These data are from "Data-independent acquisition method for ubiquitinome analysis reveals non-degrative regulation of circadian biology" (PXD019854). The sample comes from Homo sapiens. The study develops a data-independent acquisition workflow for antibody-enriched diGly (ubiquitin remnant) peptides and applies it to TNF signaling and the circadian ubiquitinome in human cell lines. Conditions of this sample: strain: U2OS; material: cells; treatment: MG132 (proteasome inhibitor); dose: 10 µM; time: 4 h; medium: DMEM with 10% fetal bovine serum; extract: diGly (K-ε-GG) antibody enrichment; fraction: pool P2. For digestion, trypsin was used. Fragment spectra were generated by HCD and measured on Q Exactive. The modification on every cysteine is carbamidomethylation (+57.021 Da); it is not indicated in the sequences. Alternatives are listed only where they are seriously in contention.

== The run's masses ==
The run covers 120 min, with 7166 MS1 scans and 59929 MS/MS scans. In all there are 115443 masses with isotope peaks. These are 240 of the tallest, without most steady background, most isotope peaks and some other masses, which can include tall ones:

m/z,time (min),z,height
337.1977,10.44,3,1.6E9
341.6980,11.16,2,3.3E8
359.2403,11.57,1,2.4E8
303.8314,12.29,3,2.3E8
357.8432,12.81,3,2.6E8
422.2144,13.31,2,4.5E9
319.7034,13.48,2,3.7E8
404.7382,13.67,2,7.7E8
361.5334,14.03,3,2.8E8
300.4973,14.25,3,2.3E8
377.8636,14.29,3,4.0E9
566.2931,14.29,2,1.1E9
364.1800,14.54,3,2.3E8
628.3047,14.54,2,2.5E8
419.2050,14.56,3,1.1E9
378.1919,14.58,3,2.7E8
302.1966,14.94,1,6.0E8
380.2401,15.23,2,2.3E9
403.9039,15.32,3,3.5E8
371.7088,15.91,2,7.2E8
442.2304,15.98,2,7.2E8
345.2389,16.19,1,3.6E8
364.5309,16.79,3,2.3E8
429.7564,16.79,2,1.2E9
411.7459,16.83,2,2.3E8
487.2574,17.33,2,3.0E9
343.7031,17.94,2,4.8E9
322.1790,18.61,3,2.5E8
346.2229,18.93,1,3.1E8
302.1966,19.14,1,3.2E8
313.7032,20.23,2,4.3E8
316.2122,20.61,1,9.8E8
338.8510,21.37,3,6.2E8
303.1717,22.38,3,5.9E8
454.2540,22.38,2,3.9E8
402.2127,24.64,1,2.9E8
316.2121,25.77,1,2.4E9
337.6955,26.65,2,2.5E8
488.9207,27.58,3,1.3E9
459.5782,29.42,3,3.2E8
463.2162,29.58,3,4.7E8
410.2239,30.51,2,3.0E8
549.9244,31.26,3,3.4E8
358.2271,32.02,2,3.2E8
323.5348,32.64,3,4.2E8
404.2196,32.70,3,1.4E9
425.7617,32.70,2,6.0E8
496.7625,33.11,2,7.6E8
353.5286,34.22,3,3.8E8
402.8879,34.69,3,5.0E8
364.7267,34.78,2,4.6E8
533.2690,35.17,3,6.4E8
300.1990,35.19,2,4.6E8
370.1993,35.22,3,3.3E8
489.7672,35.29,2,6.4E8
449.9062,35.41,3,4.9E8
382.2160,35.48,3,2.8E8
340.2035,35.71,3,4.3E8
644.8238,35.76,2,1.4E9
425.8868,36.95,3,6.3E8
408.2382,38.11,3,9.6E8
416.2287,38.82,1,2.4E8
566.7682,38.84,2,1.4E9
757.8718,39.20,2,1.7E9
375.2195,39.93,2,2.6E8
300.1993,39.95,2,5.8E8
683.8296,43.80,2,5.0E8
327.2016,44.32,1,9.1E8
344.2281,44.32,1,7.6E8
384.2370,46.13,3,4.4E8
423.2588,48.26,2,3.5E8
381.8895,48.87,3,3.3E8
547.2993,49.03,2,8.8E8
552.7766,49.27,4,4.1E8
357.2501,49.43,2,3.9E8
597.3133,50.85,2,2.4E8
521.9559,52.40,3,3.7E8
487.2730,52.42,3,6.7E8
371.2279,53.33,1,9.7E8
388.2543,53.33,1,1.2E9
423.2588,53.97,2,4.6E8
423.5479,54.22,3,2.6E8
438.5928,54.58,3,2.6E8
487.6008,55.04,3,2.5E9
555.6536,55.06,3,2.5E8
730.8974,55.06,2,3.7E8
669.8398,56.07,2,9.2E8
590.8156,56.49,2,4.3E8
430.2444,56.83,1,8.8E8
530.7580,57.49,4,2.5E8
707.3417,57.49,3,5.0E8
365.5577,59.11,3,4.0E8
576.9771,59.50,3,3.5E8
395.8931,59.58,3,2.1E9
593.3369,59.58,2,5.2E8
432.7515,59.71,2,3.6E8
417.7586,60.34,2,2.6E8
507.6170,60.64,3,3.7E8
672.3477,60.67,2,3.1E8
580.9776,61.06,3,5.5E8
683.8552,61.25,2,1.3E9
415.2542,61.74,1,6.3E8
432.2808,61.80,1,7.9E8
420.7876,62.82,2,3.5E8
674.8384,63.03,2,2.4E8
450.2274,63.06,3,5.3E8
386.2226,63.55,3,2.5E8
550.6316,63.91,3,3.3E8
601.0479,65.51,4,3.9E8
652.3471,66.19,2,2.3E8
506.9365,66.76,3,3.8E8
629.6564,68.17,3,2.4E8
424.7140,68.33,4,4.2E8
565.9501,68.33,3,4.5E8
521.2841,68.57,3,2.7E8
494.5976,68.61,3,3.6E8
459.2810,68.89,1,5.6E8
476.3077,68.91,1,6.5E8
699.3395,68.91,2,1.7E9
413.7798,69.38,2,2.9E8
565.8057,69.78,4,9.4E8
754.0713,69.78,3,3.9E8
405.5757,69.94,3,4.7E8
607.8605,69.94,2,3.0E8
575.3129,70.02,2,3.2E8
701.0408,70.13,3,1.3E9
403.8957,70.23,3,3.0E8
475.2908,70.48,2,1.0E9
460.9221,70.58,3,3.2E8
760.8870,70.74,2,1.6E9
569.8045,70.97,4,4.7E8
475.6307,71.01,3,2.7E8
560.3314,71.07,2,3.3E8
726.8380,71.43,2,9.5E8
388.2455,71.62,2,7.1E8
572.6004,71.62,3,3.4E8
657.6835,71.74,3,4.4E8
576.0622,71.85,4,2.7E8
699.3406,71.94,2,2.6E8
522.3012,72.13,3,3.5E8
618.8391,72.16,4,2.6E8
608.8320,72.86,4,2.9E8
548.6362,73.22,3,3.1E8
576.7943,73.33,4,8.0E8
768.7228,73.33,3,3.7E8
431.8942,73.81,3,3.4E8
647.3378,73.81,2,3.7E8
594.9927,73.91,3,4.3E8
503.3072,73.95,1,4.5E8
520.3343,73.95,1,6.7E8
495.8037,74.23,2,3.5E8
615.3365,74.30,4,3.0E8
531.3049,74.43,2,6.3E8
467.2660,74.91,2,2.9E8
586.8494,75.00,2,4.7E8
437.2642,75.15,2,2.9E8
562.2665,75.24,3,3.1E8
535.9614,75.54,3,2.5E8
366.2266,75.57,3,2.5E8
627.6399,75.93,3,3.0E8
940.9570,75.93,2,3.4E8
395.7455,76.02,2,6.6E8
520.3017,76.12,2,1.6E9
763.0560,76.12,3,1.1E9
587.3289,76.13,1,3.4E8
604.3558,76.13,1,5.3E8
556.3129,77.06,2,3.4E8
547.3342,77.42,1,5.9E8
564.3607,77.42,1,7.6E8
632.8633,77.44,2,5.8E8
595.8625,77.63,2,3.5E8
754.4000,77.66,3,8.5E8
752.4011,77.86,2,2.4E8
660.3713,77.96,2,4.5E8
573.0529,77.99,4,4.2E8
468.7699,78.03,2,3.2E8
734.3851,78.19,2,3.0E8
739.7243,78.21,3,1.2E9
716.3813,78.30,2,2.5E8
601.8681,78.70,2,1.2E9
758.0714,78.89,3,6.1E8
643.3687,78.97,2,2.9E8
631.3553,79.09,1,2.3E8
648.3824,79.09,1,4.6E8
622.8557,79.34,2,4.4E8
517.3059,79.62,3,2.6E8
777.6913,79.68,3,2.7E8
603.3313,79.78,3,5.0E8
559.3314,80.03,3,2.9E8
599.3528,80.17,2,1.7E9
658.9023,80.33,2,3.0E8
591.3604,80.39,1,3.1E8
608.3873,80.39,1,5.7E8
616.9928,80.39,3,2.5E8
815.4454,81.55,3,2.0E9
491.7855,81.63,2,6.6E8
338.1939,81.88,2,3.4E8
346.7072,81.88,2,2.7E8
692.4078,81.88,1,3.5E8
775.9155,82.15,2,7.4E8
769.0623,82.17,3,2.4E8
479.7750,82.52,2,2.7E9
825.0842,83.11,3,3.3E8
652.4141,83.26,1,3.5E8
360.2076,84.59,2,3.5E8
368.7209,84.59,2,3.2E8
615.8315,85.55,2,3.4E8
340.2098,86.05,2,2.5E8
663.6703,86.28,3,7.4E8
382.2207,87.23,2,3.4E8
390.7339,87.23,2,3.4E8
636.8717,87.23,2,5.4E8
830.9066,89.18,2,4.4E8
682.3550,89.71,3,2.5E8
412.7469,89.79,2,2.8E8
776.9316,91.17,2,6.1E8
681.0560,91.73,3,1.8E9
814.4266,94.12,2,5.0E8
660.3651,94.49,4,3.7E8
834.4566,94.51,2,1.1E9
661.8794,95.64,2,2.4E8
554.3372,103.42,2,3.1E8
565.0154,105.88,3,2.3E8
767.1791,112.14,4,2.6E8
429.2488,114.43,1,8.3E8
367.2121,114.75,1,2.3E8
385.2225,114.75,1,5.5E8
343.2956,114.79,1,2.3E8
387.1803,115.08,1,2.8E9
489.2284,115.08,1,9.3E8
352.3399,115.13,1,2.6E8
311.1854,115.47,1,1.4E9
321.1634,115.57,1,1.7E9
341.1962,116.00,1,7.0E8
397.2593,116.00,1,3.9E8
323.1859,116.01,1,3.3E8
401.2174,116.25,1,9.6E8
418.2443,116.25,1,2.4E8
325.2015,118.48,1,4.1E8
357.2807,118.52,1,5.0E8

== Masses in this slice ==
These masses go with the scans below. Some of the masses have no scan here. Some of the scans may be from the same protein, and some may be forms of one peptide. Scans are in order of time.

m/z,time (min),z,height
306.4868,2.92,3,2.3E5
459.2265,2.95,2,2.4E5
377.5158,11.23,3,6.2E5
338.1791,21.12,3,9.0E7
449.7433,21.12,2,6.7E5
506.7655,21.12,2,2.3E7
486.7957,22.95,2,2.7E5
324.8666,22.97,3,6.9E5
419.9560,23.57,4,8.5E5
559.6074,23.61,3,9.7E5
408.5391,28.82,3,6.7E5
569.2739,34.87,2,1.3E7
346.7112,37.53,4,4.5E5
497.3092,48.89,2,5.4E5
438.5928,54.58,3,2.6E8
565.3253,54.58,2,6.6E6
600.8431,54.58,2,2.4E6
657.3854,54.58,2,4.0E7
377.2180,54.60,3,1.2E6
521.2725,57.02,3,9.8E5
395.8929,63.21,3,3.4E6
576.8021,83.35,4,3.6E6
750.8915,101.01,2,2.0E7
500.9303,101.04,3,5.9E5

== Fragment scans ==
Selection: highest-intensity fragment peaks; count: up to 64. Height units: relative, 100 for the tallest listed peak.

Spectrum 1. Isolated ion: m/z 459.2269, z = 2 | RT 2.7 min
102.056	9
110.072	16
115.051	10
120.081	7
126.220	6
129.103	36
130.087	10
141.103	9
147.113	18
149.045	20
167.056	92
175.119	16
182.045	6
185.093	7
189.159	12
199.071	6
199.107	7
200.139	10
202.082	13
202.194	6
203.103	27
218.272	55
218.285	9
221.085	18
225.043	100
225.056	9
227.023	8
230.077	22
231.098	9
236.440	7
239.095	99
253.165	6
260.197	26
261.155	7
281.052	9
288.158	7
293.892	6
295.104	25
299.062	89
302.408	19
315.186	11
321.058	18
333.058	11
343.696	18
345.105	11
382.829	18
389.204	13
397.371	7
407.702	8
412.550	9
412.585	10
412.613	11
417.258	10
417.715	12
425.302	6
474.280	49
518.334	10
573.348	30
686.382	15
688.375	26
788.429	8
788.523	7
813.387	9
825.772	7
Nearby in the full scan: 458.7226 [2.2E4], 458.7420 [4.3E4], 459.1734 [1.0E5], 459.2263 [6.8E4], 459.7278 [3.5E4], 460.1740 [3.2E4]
What each peak is:
y1 +R 175.12
y2 +K(gg) 417.26
y3 +G 474.28
y4 +V 573.35
y5 +D 688.38
b2 +ND 230.08
b3 +D 345.11
a2 202.08
ID: NDDVGK(gg)R - 90%
Source protein: Probable ATP-dependent RNA helicase DDX60-like (DDX60L, Q5H9U9)

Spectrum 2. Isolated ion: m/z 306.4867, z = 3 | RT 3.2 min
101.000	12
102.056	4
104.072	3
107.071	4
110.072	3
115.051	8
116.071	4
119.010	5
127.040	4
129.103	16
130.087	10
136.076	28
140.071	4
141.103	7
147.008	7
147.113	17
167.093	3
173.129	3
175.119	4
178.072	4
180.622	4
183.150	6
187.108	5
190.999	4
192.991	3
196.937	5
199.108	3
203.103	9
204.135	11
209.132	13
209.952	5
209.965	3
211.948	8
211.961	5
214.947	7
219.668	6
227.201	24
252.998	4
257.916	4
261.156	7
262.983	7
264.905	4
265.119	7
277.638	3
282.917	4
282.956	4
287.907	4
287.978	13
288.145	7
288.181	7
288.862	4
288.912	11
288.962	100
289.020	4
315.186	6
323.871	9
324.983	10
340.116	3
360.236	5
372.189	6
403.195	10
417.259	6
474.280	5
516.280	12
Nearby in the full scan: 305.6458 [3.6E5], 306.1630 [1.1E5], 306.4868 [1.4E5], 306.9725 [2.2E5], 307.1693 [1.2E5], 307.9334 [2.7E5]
What each peak is:
y1 +R 175.12
y2 +K(gg) 417.26
y2^2 209.13
y3 +G 474.28
ID: NDDVGK(gg)R - 40% / EENRAGNK - 15%
Source protein: Probable ATP-dependent RNA helicase DDX60-like (DDX60L, Q5H9U9), if the peptide is right

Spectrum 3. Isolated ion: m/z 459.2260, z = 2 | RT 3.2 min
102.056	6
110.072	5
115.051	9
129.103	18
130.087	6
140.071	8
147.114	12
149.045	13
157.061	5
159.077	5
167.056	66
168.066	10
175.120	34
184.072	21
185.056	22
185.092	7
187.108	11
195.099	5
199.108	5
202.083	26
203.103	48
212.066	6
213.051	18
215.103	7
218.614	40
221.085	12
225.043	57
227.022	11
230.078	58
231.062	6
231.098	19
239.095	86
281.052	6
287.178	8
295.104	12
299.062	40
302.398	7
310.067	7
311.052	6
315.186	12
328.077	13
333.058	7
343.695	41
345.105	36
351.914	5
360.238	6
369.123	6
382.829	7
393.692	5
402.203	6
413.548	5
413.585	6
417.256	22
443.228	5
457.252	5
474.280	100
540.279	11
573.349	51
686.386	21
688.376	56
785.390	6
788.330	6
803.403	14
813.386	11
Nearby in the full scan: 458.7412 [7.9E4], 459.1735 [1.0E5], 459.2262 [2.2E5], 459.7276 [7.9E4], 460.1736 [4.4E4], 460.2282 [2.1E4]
The same precursor as scan 1. The peaks in common include that scan's b2, b3, y1, y2, y3, y4 and y5.
What each peak is:
y1 +R 175.12
y2 +K(gg) 417.26
y3 +G 474.28
y4 +V 573.35
y4^2 287.18
y5 +D 688.38
y6 +D 803.40
y6^2 402.20
b2 +ND 230.08
b3 +D 345.11
y3-NH3 457.25
y6-H2O 785.39
y6-NH3^2 393.69
b2-H2O 212.07
b2-NH3 213.05
b3-NH3 328.08
a2 202.08
ID: NDDVGK(gg)R - 99%
Source protein: Probable ATP-dependent RNA helicase DDX60-like (DDX60L, Q5H9U9)

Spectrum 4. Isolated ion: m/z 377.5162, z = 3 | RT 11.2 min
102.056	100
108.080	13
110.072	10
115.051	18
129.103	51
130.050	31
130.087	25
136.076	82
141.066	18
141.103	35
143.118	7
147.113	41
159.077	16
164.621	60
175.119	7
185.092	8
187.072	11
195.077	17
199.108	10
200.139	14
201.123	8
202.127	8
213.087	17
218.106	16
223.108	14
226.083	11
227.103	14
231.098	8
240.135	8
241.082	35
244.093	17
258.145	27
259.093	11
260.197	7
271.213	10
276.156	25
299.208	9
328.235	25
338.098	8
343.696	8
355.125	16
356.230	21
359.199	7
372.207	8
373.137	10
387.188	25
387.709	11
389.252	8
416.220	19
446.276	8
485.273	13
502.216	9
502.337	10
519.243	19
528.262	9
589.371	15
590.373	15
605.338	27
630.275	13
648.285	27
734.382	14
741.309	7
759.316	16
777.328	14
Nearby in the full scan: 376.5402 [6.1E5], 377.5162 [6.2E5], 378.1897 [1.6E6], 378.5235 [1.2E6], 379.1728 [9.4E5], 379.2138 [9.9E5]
What each peak is:
y1 +K 147.11
y2 +K(gg) 389.25
y3 +G 446.28
y6^2 +PAE 372.21
b2 +EE 259.09
y1-H2O 129.10
y1-NH3 130.09
b2-H2O 241.08
a1 102.06
a2 231.10
ID: EEEPAEGK(gg)K - 99%
Source protein: Ubiquitin-conjugating enzyme E2 Q1 (UBE2Q1, Q7Z7E8)

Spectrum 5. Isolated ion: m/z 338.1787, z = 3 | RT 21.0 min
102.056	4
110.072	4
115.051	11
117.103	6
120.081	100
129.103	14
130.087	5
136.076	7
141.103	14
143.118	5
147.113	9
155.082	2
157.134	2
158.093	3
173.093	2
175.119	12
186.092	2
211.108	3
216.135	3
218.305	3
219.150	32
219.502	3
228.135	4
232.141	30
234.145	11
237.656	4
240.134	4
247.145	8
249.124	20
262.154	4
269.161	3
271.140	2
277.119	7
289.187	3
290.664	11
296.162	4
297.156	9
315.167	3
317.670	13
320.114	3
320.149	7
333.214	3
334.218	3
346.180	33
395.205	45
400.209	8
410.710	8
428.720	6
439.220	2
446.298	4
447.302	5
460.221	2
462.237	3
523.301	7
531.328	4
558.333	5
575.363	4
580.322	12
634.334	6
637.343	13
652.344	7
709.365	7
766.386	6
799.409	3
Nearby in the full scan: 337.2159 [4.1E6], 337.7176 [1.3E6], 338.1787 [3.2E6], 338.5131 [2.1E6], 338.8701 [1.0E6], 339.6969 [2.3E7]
What each peak is:
y1 +R 175.12
y2 +G 232.14
y3 +Y 395.21
y4 +K(gg) 637.34
y5 +E 766.39
b2 +VF 247.15
y1-NH3 158.09
a2 219.15
internal FE-CO 249.12
internal FE 277.12
immonium E 102.06
immonium F 120.08
immonium Y 136.08
ID: VFEK(gg)YGR - 99%
Source protein: Serine/arginine-rich splicing factor 2 (SRSF2, Q01130) (or a close relative)

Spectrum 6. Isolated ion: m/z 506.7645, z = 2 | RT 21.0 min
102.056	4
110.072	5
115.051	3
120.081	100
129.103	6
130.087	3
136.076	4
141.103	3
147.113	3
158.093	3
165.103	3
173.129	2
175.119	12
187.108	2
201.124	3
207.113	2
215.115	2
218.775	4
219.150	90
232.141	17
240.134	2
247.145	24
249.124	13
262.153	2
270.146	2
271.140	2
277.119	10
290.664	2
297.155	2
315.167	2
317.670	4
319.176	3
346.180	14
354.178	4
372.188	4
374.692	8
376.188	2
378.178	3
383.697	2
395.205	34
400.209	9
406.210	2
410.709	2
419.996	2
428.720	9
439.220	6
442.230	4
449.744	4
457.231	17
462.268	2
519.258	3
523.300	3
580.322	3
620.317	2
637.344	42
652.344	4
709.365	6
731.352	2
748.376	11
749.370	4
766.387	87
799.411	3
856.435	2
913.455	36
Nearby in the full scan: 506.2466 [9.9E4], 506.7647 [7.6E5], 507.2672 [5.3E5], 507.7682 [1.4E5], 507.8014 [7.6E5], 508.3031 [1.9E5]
Same neutral mass as scan 5, in a different charge state and at about the same time. Shared peaks include scan 5's b2, y1, y2, y3, y4 and y5.
What each peak is:
y1 +R 175.12
y2 +G 232.14
y3 +Y 395.21
y4 +K(gg) 637.34
y4^2 319.18
y5 +E 766.39
y5^2 383.70
y6 +F 913.46
y6^2 457.23
b2 +VF 247.15
b3 +E 376.19
y1-NH3 158.09
y2-NH3 215.12
y3-NH3 378.18
y4-NH3 620.32
y5-H2O 748.38
y5-H2O^2 374.69
a2 219.15
internal FE-CO 249.12
internal FE 277.12
internal EK(gg)-H2O 354.18
internal EK(gg) 372.19
internal K(gg)Y 406.21
internal FEK(gg) 519.26
immonium E 102.06
immonium F 120.08
immonium Y 136.08
ID: VFEK(gg)YGR - 99%
Source protein: Serine/arginine-rich splicing factor 2 (SRSF2, Q01130) (or a close relative)

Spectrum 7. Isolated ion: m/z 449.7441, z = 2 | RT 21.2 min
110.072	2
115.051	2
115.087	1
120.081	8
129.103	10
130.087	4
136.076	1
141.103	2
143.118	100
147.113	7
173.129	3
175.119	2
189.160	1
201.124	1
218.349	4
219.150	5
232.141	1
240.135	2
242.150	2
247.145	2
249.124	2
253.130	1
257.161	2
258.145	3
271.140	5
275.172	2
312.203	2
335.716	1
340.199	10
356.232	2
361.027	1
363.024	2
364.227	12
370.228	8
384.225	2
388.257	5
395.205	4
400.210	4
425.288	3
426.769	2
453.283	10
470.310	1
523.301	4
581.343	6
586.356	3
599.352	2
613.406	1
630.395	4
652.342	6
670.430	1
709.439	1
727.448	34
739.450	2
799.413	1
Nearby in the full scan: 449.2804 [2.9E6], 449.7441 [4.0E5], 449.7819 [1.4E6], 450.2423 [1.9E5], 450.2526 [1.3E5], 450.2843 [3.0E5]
Against scan 5, this peptide measures about 114.04 Da lighter. Recurring here: scan 5's b2, y1, y2 and y3. Shifted by that mass: that scan's y4 to 523.30, y5 to 652.34.
What each peak is:
y1 +R 175.12
y2 +G 232.14
y3 +Y 395.21
y4 +K 523.30
y5 +E 652.34
y6 +F 799.41
y6^2 400.21
b2 +VF 247.15
a2 219.15
immonium F 120.08
immonium Y 136.08
ID: VFEKYGR - 90%
Source protein: Serine/arginine-rich splicing factor 2 (SRSF2, Q01130) (or a close relative)

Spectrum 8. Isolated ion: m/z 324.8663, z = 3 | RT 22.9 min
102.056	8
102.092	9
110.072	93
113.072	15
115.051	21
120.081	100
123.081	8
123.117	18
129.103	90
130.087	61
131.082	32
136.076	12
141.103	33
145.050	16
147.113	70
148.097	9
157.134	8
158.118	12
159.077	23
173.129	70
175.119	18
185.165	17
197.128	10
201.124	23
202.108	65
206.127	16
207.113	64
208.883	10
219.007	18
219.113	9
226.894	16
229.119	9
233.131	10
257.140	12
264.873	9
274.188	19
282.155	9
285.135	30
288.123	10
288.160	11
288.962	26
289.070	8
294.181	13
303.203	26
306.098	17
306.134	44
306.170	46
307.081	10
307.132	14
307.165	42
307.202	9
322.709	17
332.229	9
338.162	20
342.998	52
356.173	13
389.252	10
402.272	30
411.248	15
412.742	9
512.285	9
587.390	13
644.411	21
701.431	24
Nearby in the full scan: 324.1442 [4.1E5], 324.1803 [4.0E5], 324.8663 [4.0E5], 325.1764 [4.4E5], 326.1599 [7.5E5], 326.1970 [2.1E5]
What each peak is:
y1 +K 147.11
y3 +GV 303.20
y4 +V 402.27
y5 +K(gg) 644.41
y5^2 322.71
y6 +G 701.43
b2 +AS 159.08
y1-H2O 129.10
y1-NH3 130.09
a2 131.08
ID: ASLGK(gg)VGVK - 99%
Source protein: Proliferation marker protein Ki-67 (MKI67, P46013)

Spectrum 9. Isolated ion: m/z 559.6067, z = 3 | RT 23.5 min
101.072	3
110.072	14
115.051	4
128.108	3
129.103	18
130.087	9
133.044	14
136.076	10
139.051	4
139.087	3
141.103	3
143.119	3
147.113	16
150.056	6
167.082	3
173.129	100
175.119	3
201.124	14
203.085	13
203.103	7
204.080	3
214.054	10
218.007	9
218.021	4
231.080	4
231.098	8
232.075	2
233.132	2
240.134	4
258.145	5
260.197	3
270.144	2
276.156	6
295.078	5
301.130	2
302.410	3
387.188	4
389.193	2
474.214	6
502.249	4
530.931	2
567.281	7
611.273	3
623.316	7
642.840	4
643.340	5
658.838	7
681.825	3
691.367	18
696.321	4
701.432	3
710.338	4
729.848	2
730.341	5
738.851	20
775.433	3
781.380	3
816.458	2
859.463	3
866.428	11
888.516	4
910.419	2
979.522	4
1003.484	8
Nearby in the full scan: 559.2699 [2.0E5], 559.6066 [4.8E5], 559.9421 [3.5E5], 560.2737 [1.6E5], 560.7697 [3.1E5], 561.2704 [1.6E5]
What each peak is:
y1 +K 147.11
y2 +E 276.16
y4 +YQ 567.28
y5 +E 696.32
y7 +GI 866.43
y8 +H 1003.48
y8^2 502.25
y9^2 +K(gg) 623.32
y10^2 +A 658.84
y11^2 +C 738.85
b2 +SL 201.12
y1-H2O 129.10
y1-NH3 130.09
y2-H2O 258.15
y3-NH3 387.19
y11-H2O^2 729.85
y11-NH3^2 730.34
a2 173.13
internal CA-CO 204.08
internal CA 232.08
internal CAK(gg) 474.21
internal CAK(gg)H 611.27
immonium Q 101.07
immonium H 110.07
immonium C(cam) 133.04
immonium Y 136.08
ID: SLCAK(gg)HGIEYQEK - 99%
Source protein: Acyl-CoA 6-desaturase (FADS2, O95864)

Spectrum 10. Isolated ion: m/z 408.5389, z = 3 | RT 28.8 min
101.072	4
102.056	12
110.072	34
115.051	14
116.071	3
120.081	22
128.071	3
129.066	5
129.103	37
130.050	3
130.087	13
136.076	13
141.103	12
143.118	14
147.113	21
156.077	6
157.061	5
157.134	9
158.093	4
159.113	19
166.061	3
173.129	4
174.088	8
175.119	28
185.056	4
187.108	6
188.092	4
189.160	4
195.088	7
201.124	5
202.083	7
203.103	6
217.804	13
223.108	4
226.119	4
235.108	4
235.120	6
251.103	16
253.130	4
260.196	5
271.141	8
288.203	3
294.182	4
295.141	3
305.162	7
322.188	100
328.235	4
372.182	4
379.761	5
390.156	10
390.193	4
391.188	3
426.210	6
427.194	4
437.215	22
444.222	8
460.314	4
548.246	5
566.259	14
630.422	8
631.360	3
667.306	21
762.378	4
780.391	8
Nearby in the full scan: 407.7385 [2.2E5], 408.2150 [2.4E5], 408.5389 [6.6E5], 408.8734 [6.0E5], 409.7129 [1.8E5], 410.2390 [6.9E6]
What each peak is:
y1 +R 175.12
y2 +F 322.19
y3 +D 437.22
y4 +E 566.26
y5 +T 667.31
y6 +I 780.39
b2 +NS 202.08
b3 +K(gg) 444.22
y1-NH3 158.09
y2-NH3 305.16
y4-H2O 548.25
y6-H2O 762.38
b2-NH3 185.06
b3-H2O 426.21
b3-NH3 427.19
a2 174.09
immonium E 102.06
immonium F 120.08
ID: NSK(gg)ITEDFR - 99%
Source protein: Acyl-CoA 6-desaturase (FADS2, O95864)

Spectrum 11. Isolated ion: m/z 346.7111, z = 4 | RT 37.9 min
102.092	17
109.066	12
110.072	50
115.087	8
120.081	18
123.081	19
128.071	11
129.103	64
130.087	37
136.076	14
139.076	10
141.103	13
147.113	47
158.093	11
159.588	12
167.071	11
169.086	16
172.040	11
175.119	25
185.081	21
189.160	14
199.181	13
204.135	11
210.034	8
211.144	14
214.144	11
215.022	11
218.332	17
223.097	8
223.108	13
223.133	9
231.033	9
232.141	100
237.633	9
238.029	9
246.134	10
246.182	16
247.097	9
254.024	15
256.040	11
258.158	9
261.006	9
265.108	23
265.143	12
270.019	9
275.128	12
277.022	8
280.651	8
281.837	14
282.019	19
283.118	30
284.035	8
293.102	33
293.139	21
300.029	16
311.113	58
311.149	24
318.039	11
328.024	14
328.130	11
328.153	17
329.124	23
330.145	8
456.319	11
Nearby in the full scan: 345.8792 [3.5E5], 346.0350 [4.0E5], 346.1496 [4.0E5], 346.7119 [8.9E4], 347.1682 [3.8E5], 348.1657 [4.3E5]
What each peak is:
y1 +K 147.11
y2 +V 246.18
y4 +PL 456.32
y1-H2O 129.10
y1-NH3 130.09
immonium H 110.07
ID: HNLHK(gg)IAPLVK - 90%
Source protein: Acyl-CoA 6-desaturase (FADS2, O95864)

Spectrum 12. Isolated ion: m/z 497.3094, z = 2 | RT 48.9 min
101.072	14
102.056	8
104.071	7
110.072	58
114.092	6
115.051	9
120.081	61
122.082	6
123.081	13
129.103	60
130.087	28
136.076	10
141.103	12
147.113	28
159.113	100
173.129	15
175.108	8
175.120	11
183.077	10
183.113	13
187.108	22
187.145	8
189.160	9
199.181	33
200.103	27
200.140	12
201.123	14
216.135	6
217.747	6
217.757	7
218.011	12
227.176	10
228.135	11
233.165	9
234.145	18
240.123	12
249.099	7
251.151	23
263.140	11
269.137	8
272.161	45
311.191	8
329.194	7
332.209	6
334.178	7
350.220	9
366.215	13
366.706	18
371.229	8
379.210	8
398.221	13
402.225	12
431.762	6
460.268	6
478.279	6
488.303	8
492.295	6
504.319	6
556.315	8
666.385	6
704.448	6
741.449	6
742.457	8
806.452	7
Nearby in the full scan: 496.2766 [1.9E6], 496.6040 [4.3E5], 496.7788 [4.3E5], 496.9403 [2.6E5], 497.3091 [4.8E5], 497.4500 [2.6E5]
What each peak is: -
ID: not identified

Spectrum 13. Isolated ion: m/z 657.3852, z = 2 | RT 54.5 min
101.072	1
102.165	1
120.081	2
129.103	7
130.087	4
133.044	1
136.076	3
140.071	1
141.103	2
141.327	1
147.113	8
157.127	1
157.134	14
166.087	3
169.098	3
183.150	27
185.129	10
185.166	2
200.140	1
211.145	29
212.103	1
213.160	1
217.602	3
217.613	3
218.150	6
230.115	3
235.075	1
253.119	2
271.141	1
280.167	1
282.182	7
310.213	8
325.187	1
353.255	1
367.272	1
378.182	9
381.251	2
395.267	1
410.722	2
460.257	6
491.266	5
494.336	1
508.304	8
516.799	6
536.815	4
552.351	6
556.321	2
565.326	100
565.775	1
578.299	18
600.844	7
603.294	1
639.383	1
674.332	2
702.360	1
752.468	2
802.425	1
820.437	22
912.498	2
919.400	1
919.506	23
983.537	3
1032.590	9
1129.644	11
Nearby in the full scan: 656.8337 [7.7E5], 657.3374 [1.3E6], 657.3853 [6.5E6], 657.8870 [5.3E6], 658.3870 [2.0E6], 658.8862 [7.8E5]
What each peak is:
y1 +K 147.11
y2 +A 218.15
y3 +C 378.18
y4 +L 491.27
y5 +S 578.30
y6 +K(gg) 820.44
y6^2 410.72
y7 +V 919.51
y7^2 460.26
y8 +L 1032.59
y8^2 516.80
y9 +P 1129.64
y9^2 565.33
y10^2 +A 600.84
b2 +IA 185.13
b3 +P 282.18
b4 +L 395.27
b5 +V 494.34
y1-H2O 129.10
y1-NH3 130.09
y2-H2O 200.14
y6-H2O 802.43
y9-H2O^2 556.32
a2 157.13
a4 367.27
internal AP-CO 141.10
internal AP 169.10
internal PL-CO 183.15
internal LV-CO 185.17
internal PL 211.15
internal LV 213.16
internal PLV 310.21
internal APLV 381.25
internal PLVK(gg) 552.35
internal K(gg)SLC 603.29
internal PLVK(gg)S 639.38
internal PLVK(gg)SL 752.47
immonium C(cam) 133.04
ID: IAPLVK(gg)SLCAK - 99%
Source protein: Acyl-CoA 6-desaturase (FADS2, O95864)

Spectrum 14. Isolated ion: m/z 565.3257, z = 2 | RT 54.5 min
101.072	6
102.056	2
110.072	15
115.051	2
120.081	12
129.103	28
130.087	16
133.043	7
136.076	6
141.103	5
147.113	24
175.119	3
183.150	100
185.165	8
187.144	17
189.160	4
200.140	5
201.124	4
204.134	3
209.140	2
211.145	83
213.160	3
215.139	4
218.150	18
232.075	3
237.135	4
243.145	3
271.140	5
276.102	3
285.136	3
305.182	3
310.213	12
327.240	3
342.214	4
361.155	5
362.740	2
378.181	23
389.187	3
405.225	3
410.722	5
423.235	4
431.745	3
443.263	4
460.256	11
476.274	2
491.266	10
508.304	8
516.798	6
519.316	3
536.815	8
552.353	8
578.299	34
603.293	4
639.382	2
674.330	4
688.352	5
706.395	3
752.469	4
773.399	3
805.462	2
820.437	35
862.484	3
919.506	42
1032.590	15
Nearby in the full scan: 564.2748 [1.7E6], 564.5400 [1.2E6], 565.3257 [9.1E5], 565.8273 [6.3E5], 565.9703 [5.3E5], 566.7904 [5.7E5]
Compared with scan 13, the neutral mass is about 184.12 Da lighter. The two peak together, so the shorter may have broken off the longer in the ion source. Shared peaks include that scan's y4, y5, y6, y6^2, y7, y7^2, y8 and y8^2. Moved by the same mass: scan 13's b4 to 211.15 (b2 here), b5 to 310.21 (b3 here).
What each peak is:
y1 +K 147.11
y2 +A 218.15
y3 +C 378.18
y4 +L 491.27
y5 +S 578.30
y6 +K(gg) 820.44
y6^2 410.72
y7 +V 919.51
y7^2 460.26
y8 +L 1032.59
y8^2 516.80
b2 +PL 211.15
b3 +V 310.21
b4 +K(gg) 552.35
b5 +S 639.38
b6 +L 752.47
y1-H2O 129.10
y1-NH3 130.09
y2-H2O 200.14
y2-NH3 201.12
y3-NH3 361.16
a2 183.15
internal LV-CO 185.17
internal LV 213.16
internal CA 232.08
internal VK(gg) 342.21
internal K(gg)SL 443.26
internal K(gg)SLC 603.29
immonium C(cam) 133.04
ID: PLVK(gg)SLCAK - 99%
Source protein: Acyl-CoA 6-desaturase (FADS2, O95864) (or a close relative)

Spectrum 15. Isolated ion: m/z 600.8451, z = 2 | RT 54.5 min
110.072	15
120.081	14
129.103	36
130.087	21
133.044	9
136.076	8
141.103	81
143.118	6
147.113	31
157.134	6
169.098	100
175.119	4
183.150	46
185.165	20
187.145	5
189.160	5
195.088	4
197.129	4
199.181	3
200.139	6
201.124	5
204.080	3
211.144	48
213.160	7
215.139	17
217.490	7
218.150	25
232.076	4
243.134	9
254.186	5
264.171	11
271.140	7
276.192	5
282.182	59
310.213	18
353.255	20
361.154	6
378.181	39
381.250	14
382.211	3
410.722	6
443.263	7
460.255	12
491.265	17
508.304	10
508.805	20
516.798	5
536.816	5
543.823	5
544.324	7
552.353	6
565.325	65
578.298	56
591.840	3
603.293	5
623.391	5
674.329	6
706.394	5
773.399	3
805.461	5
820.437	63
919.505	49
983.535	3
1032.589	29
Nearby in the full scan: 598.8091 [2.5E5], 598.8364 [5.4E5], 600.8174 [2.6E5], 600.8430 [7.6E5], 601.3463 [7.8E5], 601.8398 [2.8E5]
Relative to scan 14, the neutral mass is about 71.04 Da heavier. The two peak together, so the shorter may have broken off the longer in the ion source. The peaks in common include that scan's y4, y5, y6, y6^2, y7, y7^2, y8 and y8^2. Shifted by that mass: scan 14's b2 to 282.18 (b3 here), b3 to 381.25 (b4 here), b4 to 623.39 (b5 here).
What each peak is:
y1 +K 147.11
y2 +A 218.15
y3 +C 378.18
y4 +L 491.27
y5 +S 578.30
y6 +K(gg) 820.44
y6^2 410.72
y7 +V 919.51
y7^2 460.26
y8 +L 1032.59
y8^2 516.80
y9^2 +P 565.33
b2 +AP 169.10
b3 +L 282.18
b4 +V 381.25
b5 +K(gg) 623.39
b8 +SLC 983.54
y1-H2O 129.10
y1-NH3 130.09
y2-H2O 200.14
y2-NH3 201.12
y3-NH3 361.15
b3-H2O 264.17
a2 141.10
a3 254.19
a4 353.26
prec-H2O^2 591.84
internal PL-CO 183.15
internal LV-CO 185.17
internal CA-CO 204.08
internal PL 211.14
internal LV 213.16
internal CA 232.08
internal PLV 310.21
internal K(gg)SL 443.26
internal PLVK(gg) 552.35
internal K(gg)SLC 603.29
immonium C(cam) 133.04
ID: APLVK(gg)SLCAK - 99%
Source protein: Acyl-CoA 6-desaturase (FADS2, O95864) (or a close relative)

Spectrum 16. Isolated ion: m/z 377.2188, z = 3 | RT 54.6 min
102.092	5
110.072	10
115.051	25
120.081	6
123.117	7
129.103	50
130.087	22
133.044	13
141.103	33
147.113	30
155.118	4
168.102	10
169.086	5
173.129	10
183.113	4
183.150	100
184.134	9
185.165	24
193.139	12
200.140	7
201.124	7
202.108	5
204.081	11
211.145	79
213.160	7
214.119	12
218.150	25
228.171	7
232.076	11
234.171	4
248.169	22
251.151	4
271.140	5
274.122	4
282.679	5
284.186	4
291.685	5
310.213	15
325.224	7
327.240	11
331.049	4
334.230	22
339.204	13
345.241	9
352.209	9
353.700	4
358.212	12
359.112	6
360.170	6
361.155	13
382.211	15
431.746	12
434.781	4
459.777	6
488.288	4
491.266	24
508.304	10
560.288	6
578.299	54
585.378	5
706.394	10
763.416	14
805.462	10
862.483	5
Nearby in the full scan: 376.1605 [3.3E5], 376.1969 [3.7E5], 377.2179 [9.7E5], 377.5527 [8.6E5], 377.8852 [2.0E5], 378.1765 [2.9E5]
Same neutral mass as scan 14, at another charge and at about the same time. The peaks in common include that scan's b2, b3, y1, y2, y4 and y5.
What each peak is:
y1 +K 147.11
y2 +A 218.15
y4 +LC 491.27
y5 +S 578.30
b2 +PL 211.15
b3 +V 310.21
y1-H2O 129.10
y1-NH3 130.09
y2-H2O 200.14
y2-NH3 201.12
y3-H2O 360.17
y3-NH3 361.16
y5-H2O 560.29
a2 183.15
internal LV-CO 185.17
internal CA-CO 204.08
internal LV 213.16
internal CA 232.08
internal LC 274.12
immonium C(cam) 133.04
ID: PLVK(gg)SLCAK - 99%
Source protein: Acyl-CoA 6-desaturase (FADS2, O95864) (or a close relative)

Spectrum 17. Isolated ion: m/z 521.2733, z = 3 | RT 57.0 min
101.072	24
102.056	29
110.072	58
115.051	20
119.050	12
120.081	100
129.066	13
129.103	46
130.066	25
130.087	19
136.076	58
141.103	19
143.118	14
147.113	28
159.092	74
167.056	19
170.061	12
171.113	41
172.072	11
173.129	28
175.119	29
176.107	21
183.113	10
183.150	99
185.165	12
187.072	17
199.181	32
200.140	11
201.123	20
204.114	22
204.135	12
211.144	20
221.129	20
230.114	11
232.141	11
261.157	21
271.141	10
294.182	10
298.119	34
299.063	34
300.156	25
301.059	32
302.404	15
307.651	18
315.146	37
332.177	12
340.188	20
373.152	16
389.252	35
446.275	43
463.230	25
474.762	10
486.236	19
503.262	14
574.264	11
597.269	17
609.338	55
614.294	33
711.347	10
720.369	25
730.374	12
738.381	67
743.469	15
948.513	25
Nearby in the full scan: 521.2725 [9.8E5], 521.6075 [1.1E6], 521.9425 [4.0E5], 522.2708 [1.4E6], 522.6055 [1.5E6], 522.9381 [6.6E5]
What each peak is:
y1 +K 147.11
y2 +K(gg) 389.25
y3 +G 446.28
y4 +Y 609.34
y5 +E 738.38
y7 +PI 948.51
y7^2 474.76
b2 +LG 171.11
b3 +E 300.16
b4 +W 486.24
b5 +Q 614.29
b6 +P 711.35
y1-H2O 129.10
y1-NH3 130.09
y5-H2O 720.37
b5-NH3 597.27
a2 143.12
internal PIE 340.19
internal GEW 373.15
internal YGK(gg) 463.23
immonium Q 101.07
immonium E 102.06
immonium Y 136.08
immonium W 159.09
ID: LGEWQPIEYGK(gg)K - 99%
Source protein: Acyl-CoA 6-desaturase (FADS2, O95864)

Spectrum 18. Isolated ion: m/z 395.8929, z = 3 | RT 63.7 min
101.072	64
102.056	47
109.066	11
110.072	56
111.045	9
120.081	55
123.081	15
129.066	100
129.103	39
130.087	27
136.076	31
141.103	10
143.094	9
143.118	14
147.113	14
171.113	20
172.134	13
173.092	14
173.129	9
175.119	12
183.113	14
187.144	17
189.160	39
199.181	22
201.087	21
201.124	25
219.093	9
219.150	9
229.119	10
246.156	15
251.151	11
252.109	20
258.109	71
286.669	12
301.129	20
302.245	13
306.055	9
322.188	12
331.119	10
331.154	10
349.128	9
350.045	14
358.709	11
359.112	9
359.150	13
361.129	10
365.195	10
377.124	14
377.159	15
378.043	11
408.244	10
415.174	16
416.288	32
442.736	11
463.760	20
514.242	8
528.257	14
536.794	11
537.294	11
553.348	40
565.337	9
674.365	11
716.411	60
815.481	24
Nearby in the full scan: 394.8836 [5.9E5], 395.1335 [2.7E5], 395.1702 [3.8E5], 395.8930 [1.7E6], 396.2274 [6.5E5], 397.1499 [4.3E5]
What each peak is: -
ID: unidentified

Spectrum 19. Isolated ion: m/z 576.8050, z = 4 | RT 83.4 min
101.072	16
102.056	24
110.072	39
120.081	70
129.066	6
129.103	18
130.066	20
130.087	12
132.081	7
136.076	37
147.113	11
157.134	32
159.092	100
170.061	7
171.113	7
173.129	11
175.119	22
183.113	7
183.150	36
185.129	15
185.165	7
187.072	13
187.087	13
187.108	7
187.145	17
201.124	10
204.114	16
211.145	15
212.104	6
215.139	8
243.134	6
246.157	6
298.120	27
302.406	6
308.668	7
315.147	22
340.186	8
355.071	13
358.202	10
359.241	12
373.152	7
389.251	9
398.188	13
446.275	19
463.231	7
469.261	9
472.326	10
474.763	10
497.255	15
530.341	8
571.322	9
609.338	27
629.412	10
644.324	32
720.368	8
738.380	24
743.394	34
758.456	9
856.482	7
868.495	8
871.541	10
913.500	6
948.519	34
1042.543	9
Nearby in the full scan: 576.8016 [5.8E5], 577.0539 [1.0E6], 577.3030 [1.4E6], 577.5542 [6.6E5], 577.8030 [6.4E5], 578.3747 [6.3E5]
Compared with scan 17, this peptide measures about 742.39 Da heavier. The peaks in common include that scan's y1, y2, y3, y4, y5, y7 and y7^2. Shifted by that mass: that scan's b2 to 913.50 (b8 here), b3 to 1042.54 (b9 here).
What each peak is:
y1 +K 147.11
y2 +K(gg) 389.25
y3 +G 446.28
y4 +Y 609.34
y5 +E 738.38
y7 +PI 948.52
y7^2 474.76
b3 +M(ox)LH 398.19
b4 +V 497.26
b5 +F 644.32
b6 +V 743.39
b7 +L 856.48
b8 +G 913.50
b9 +E 1042.54
y1-H2O 129.10
y1-NH3 130.09
y5-H2O 720.37
a4 469.26
internal LG 171.11
internal PI-CO 183.15
internal GE 187.07
internal PI 211.15
internal IE-CO 215.14
internal IE 243.13
internal WQ 315.15
internal PIE 340.19
internal GEW 373.15
internal YGK(gg) 463.23
immonium Q 101.07
immonium E 102.06
immonium H 110.07
immonium F 120.08
immonium Y 136.08
immonium W 159.09
ID: M(ox)LHVFVLGEWQPIEYGK(gg)K - 90% / MLH(ox)VFVLGEWQPIEYGK(gg)K - 10%
Source protein: Acyl-CoA 6-desaturase (FADS2, O95864)

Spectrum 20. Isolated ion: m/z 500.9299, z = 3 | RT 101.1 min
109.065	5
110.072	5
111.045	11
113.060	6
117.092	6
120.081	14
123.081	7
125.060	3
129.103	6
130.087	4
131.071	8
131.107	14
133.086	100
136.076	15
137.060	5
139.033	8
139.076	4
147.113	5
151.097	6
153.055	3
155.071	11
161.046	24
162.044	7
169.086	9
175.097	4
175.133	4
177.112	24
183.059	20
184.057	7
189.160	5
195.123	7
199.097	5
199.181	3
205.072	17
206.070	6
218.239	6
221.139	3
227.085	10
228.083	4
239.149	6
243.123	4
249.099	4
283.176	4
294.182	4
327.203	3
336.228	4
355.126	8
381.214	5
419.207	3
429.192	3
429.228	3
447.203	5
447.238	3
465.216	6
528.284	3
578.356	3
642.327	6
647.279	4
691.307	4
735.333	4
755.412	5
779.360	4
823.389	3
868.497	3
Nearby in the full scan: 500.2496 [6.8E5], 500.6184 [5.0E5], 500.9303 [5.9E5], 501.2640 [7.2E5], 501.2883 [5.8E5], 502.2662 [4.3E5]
What each peak is:
y1 +K 147.11
y2 +F 294.18
y3 +S 381.21
y4 +F 528.28
y5 +N 642.33
y6 +L 755.41
y7 +L 868.50
y1-H2O 129.10
y1-NH3 130.09
b4-H2O 355.13
immonium F 120.08
ID: EGADFILLNFSFK - 90%
Source protein: Ubiquitin-conjugating enzyme E2 Q1 (UBE2Q1, Q7Z7E8)

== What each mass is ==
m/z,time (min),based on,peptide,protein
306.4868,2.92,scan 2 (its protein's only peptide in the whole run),NDDVGK(gg)R (only a guess),"DDX60L, if the peptide is right (rests on one peptide)"
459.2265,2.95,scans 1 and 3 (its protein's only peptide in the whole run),NDDVGK(gg)R,DDX60L (rests on one peptide)
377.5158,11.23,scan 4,EEEPAEGK(gg)K,UBE2Q1
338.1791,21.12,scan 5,VFEK(gg)YGR,SRSF2 (or a close relative)
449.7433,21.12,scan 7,VFEKYGR,SRSF2 (or a close relative)
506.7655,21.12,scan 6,VFEK(gg)YGR,SRSF2 (or a close relative)
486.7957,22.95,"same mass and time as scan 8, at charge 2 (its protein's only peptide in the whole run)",ASLGK(gg)VGVK,MKI67 (rests on one peptide)
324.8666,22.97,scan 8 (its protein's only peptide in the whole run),ASLGK(gg)VGVK,MKI67 (rests on one peptide)
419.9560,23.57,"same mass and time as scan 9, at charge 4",SLCAK(gg)HGIEYQEK,FADS2
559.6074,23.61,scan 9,SLCAK(gg)HGIEYQEK,FADS2
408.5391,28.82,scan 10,NSK(gg)ITEDFR,FADS2
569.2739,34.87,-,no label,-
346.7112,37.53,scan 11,HNLHK(gg)IAPLVK,FADS2
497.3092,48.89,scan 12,no label,-
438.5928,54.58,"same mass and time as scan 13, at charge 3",IAPLVK(gg)SLCAK,FADS2
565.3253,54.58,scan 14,PLVK(gg)SLCAK,FADS2 (or a close relative)
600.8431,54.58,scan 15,APLVK(gg)SLCAK,FADS2 (or a close relative)
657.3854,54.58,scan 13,IAPLVK(gg)SLCAK,FADS2
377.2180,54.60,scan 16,PLVK(gg)SLCAK,FADS2 (or a close relative)
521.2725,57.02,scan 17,LGEWQPIEYGK(gg)K,FADS2
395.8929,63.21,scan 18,no label,-
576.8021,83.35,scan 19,M(ox)LHVFVLGEWQPIEYGK(gg)K (site uncertain),FADS2
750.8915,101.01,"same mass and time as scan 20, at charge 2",EGADFILLNFSFK,UBE2Q1
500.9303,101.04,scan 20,EGADFILLNFSFK,UBE2Q1

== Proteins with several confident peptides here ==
- Scans 4 and 20: 2 peptides of Ubiquitin-conjugating enzyme E2 Q1 (UBE2Q1, Q7Z7E8). These scans cover residues 208-216 and 310-322 of its 422 residues.
- Scans 9, 10, 11, 13, 14, 15, 16, 17 and 19: 8 peptides of Acyl-CoA 6-desaturase (FADS2, O95864). These scans cover residues 106-114, 235-252 and 394-417 of its 444 residues. 2 of the peptides could also come from a close relative.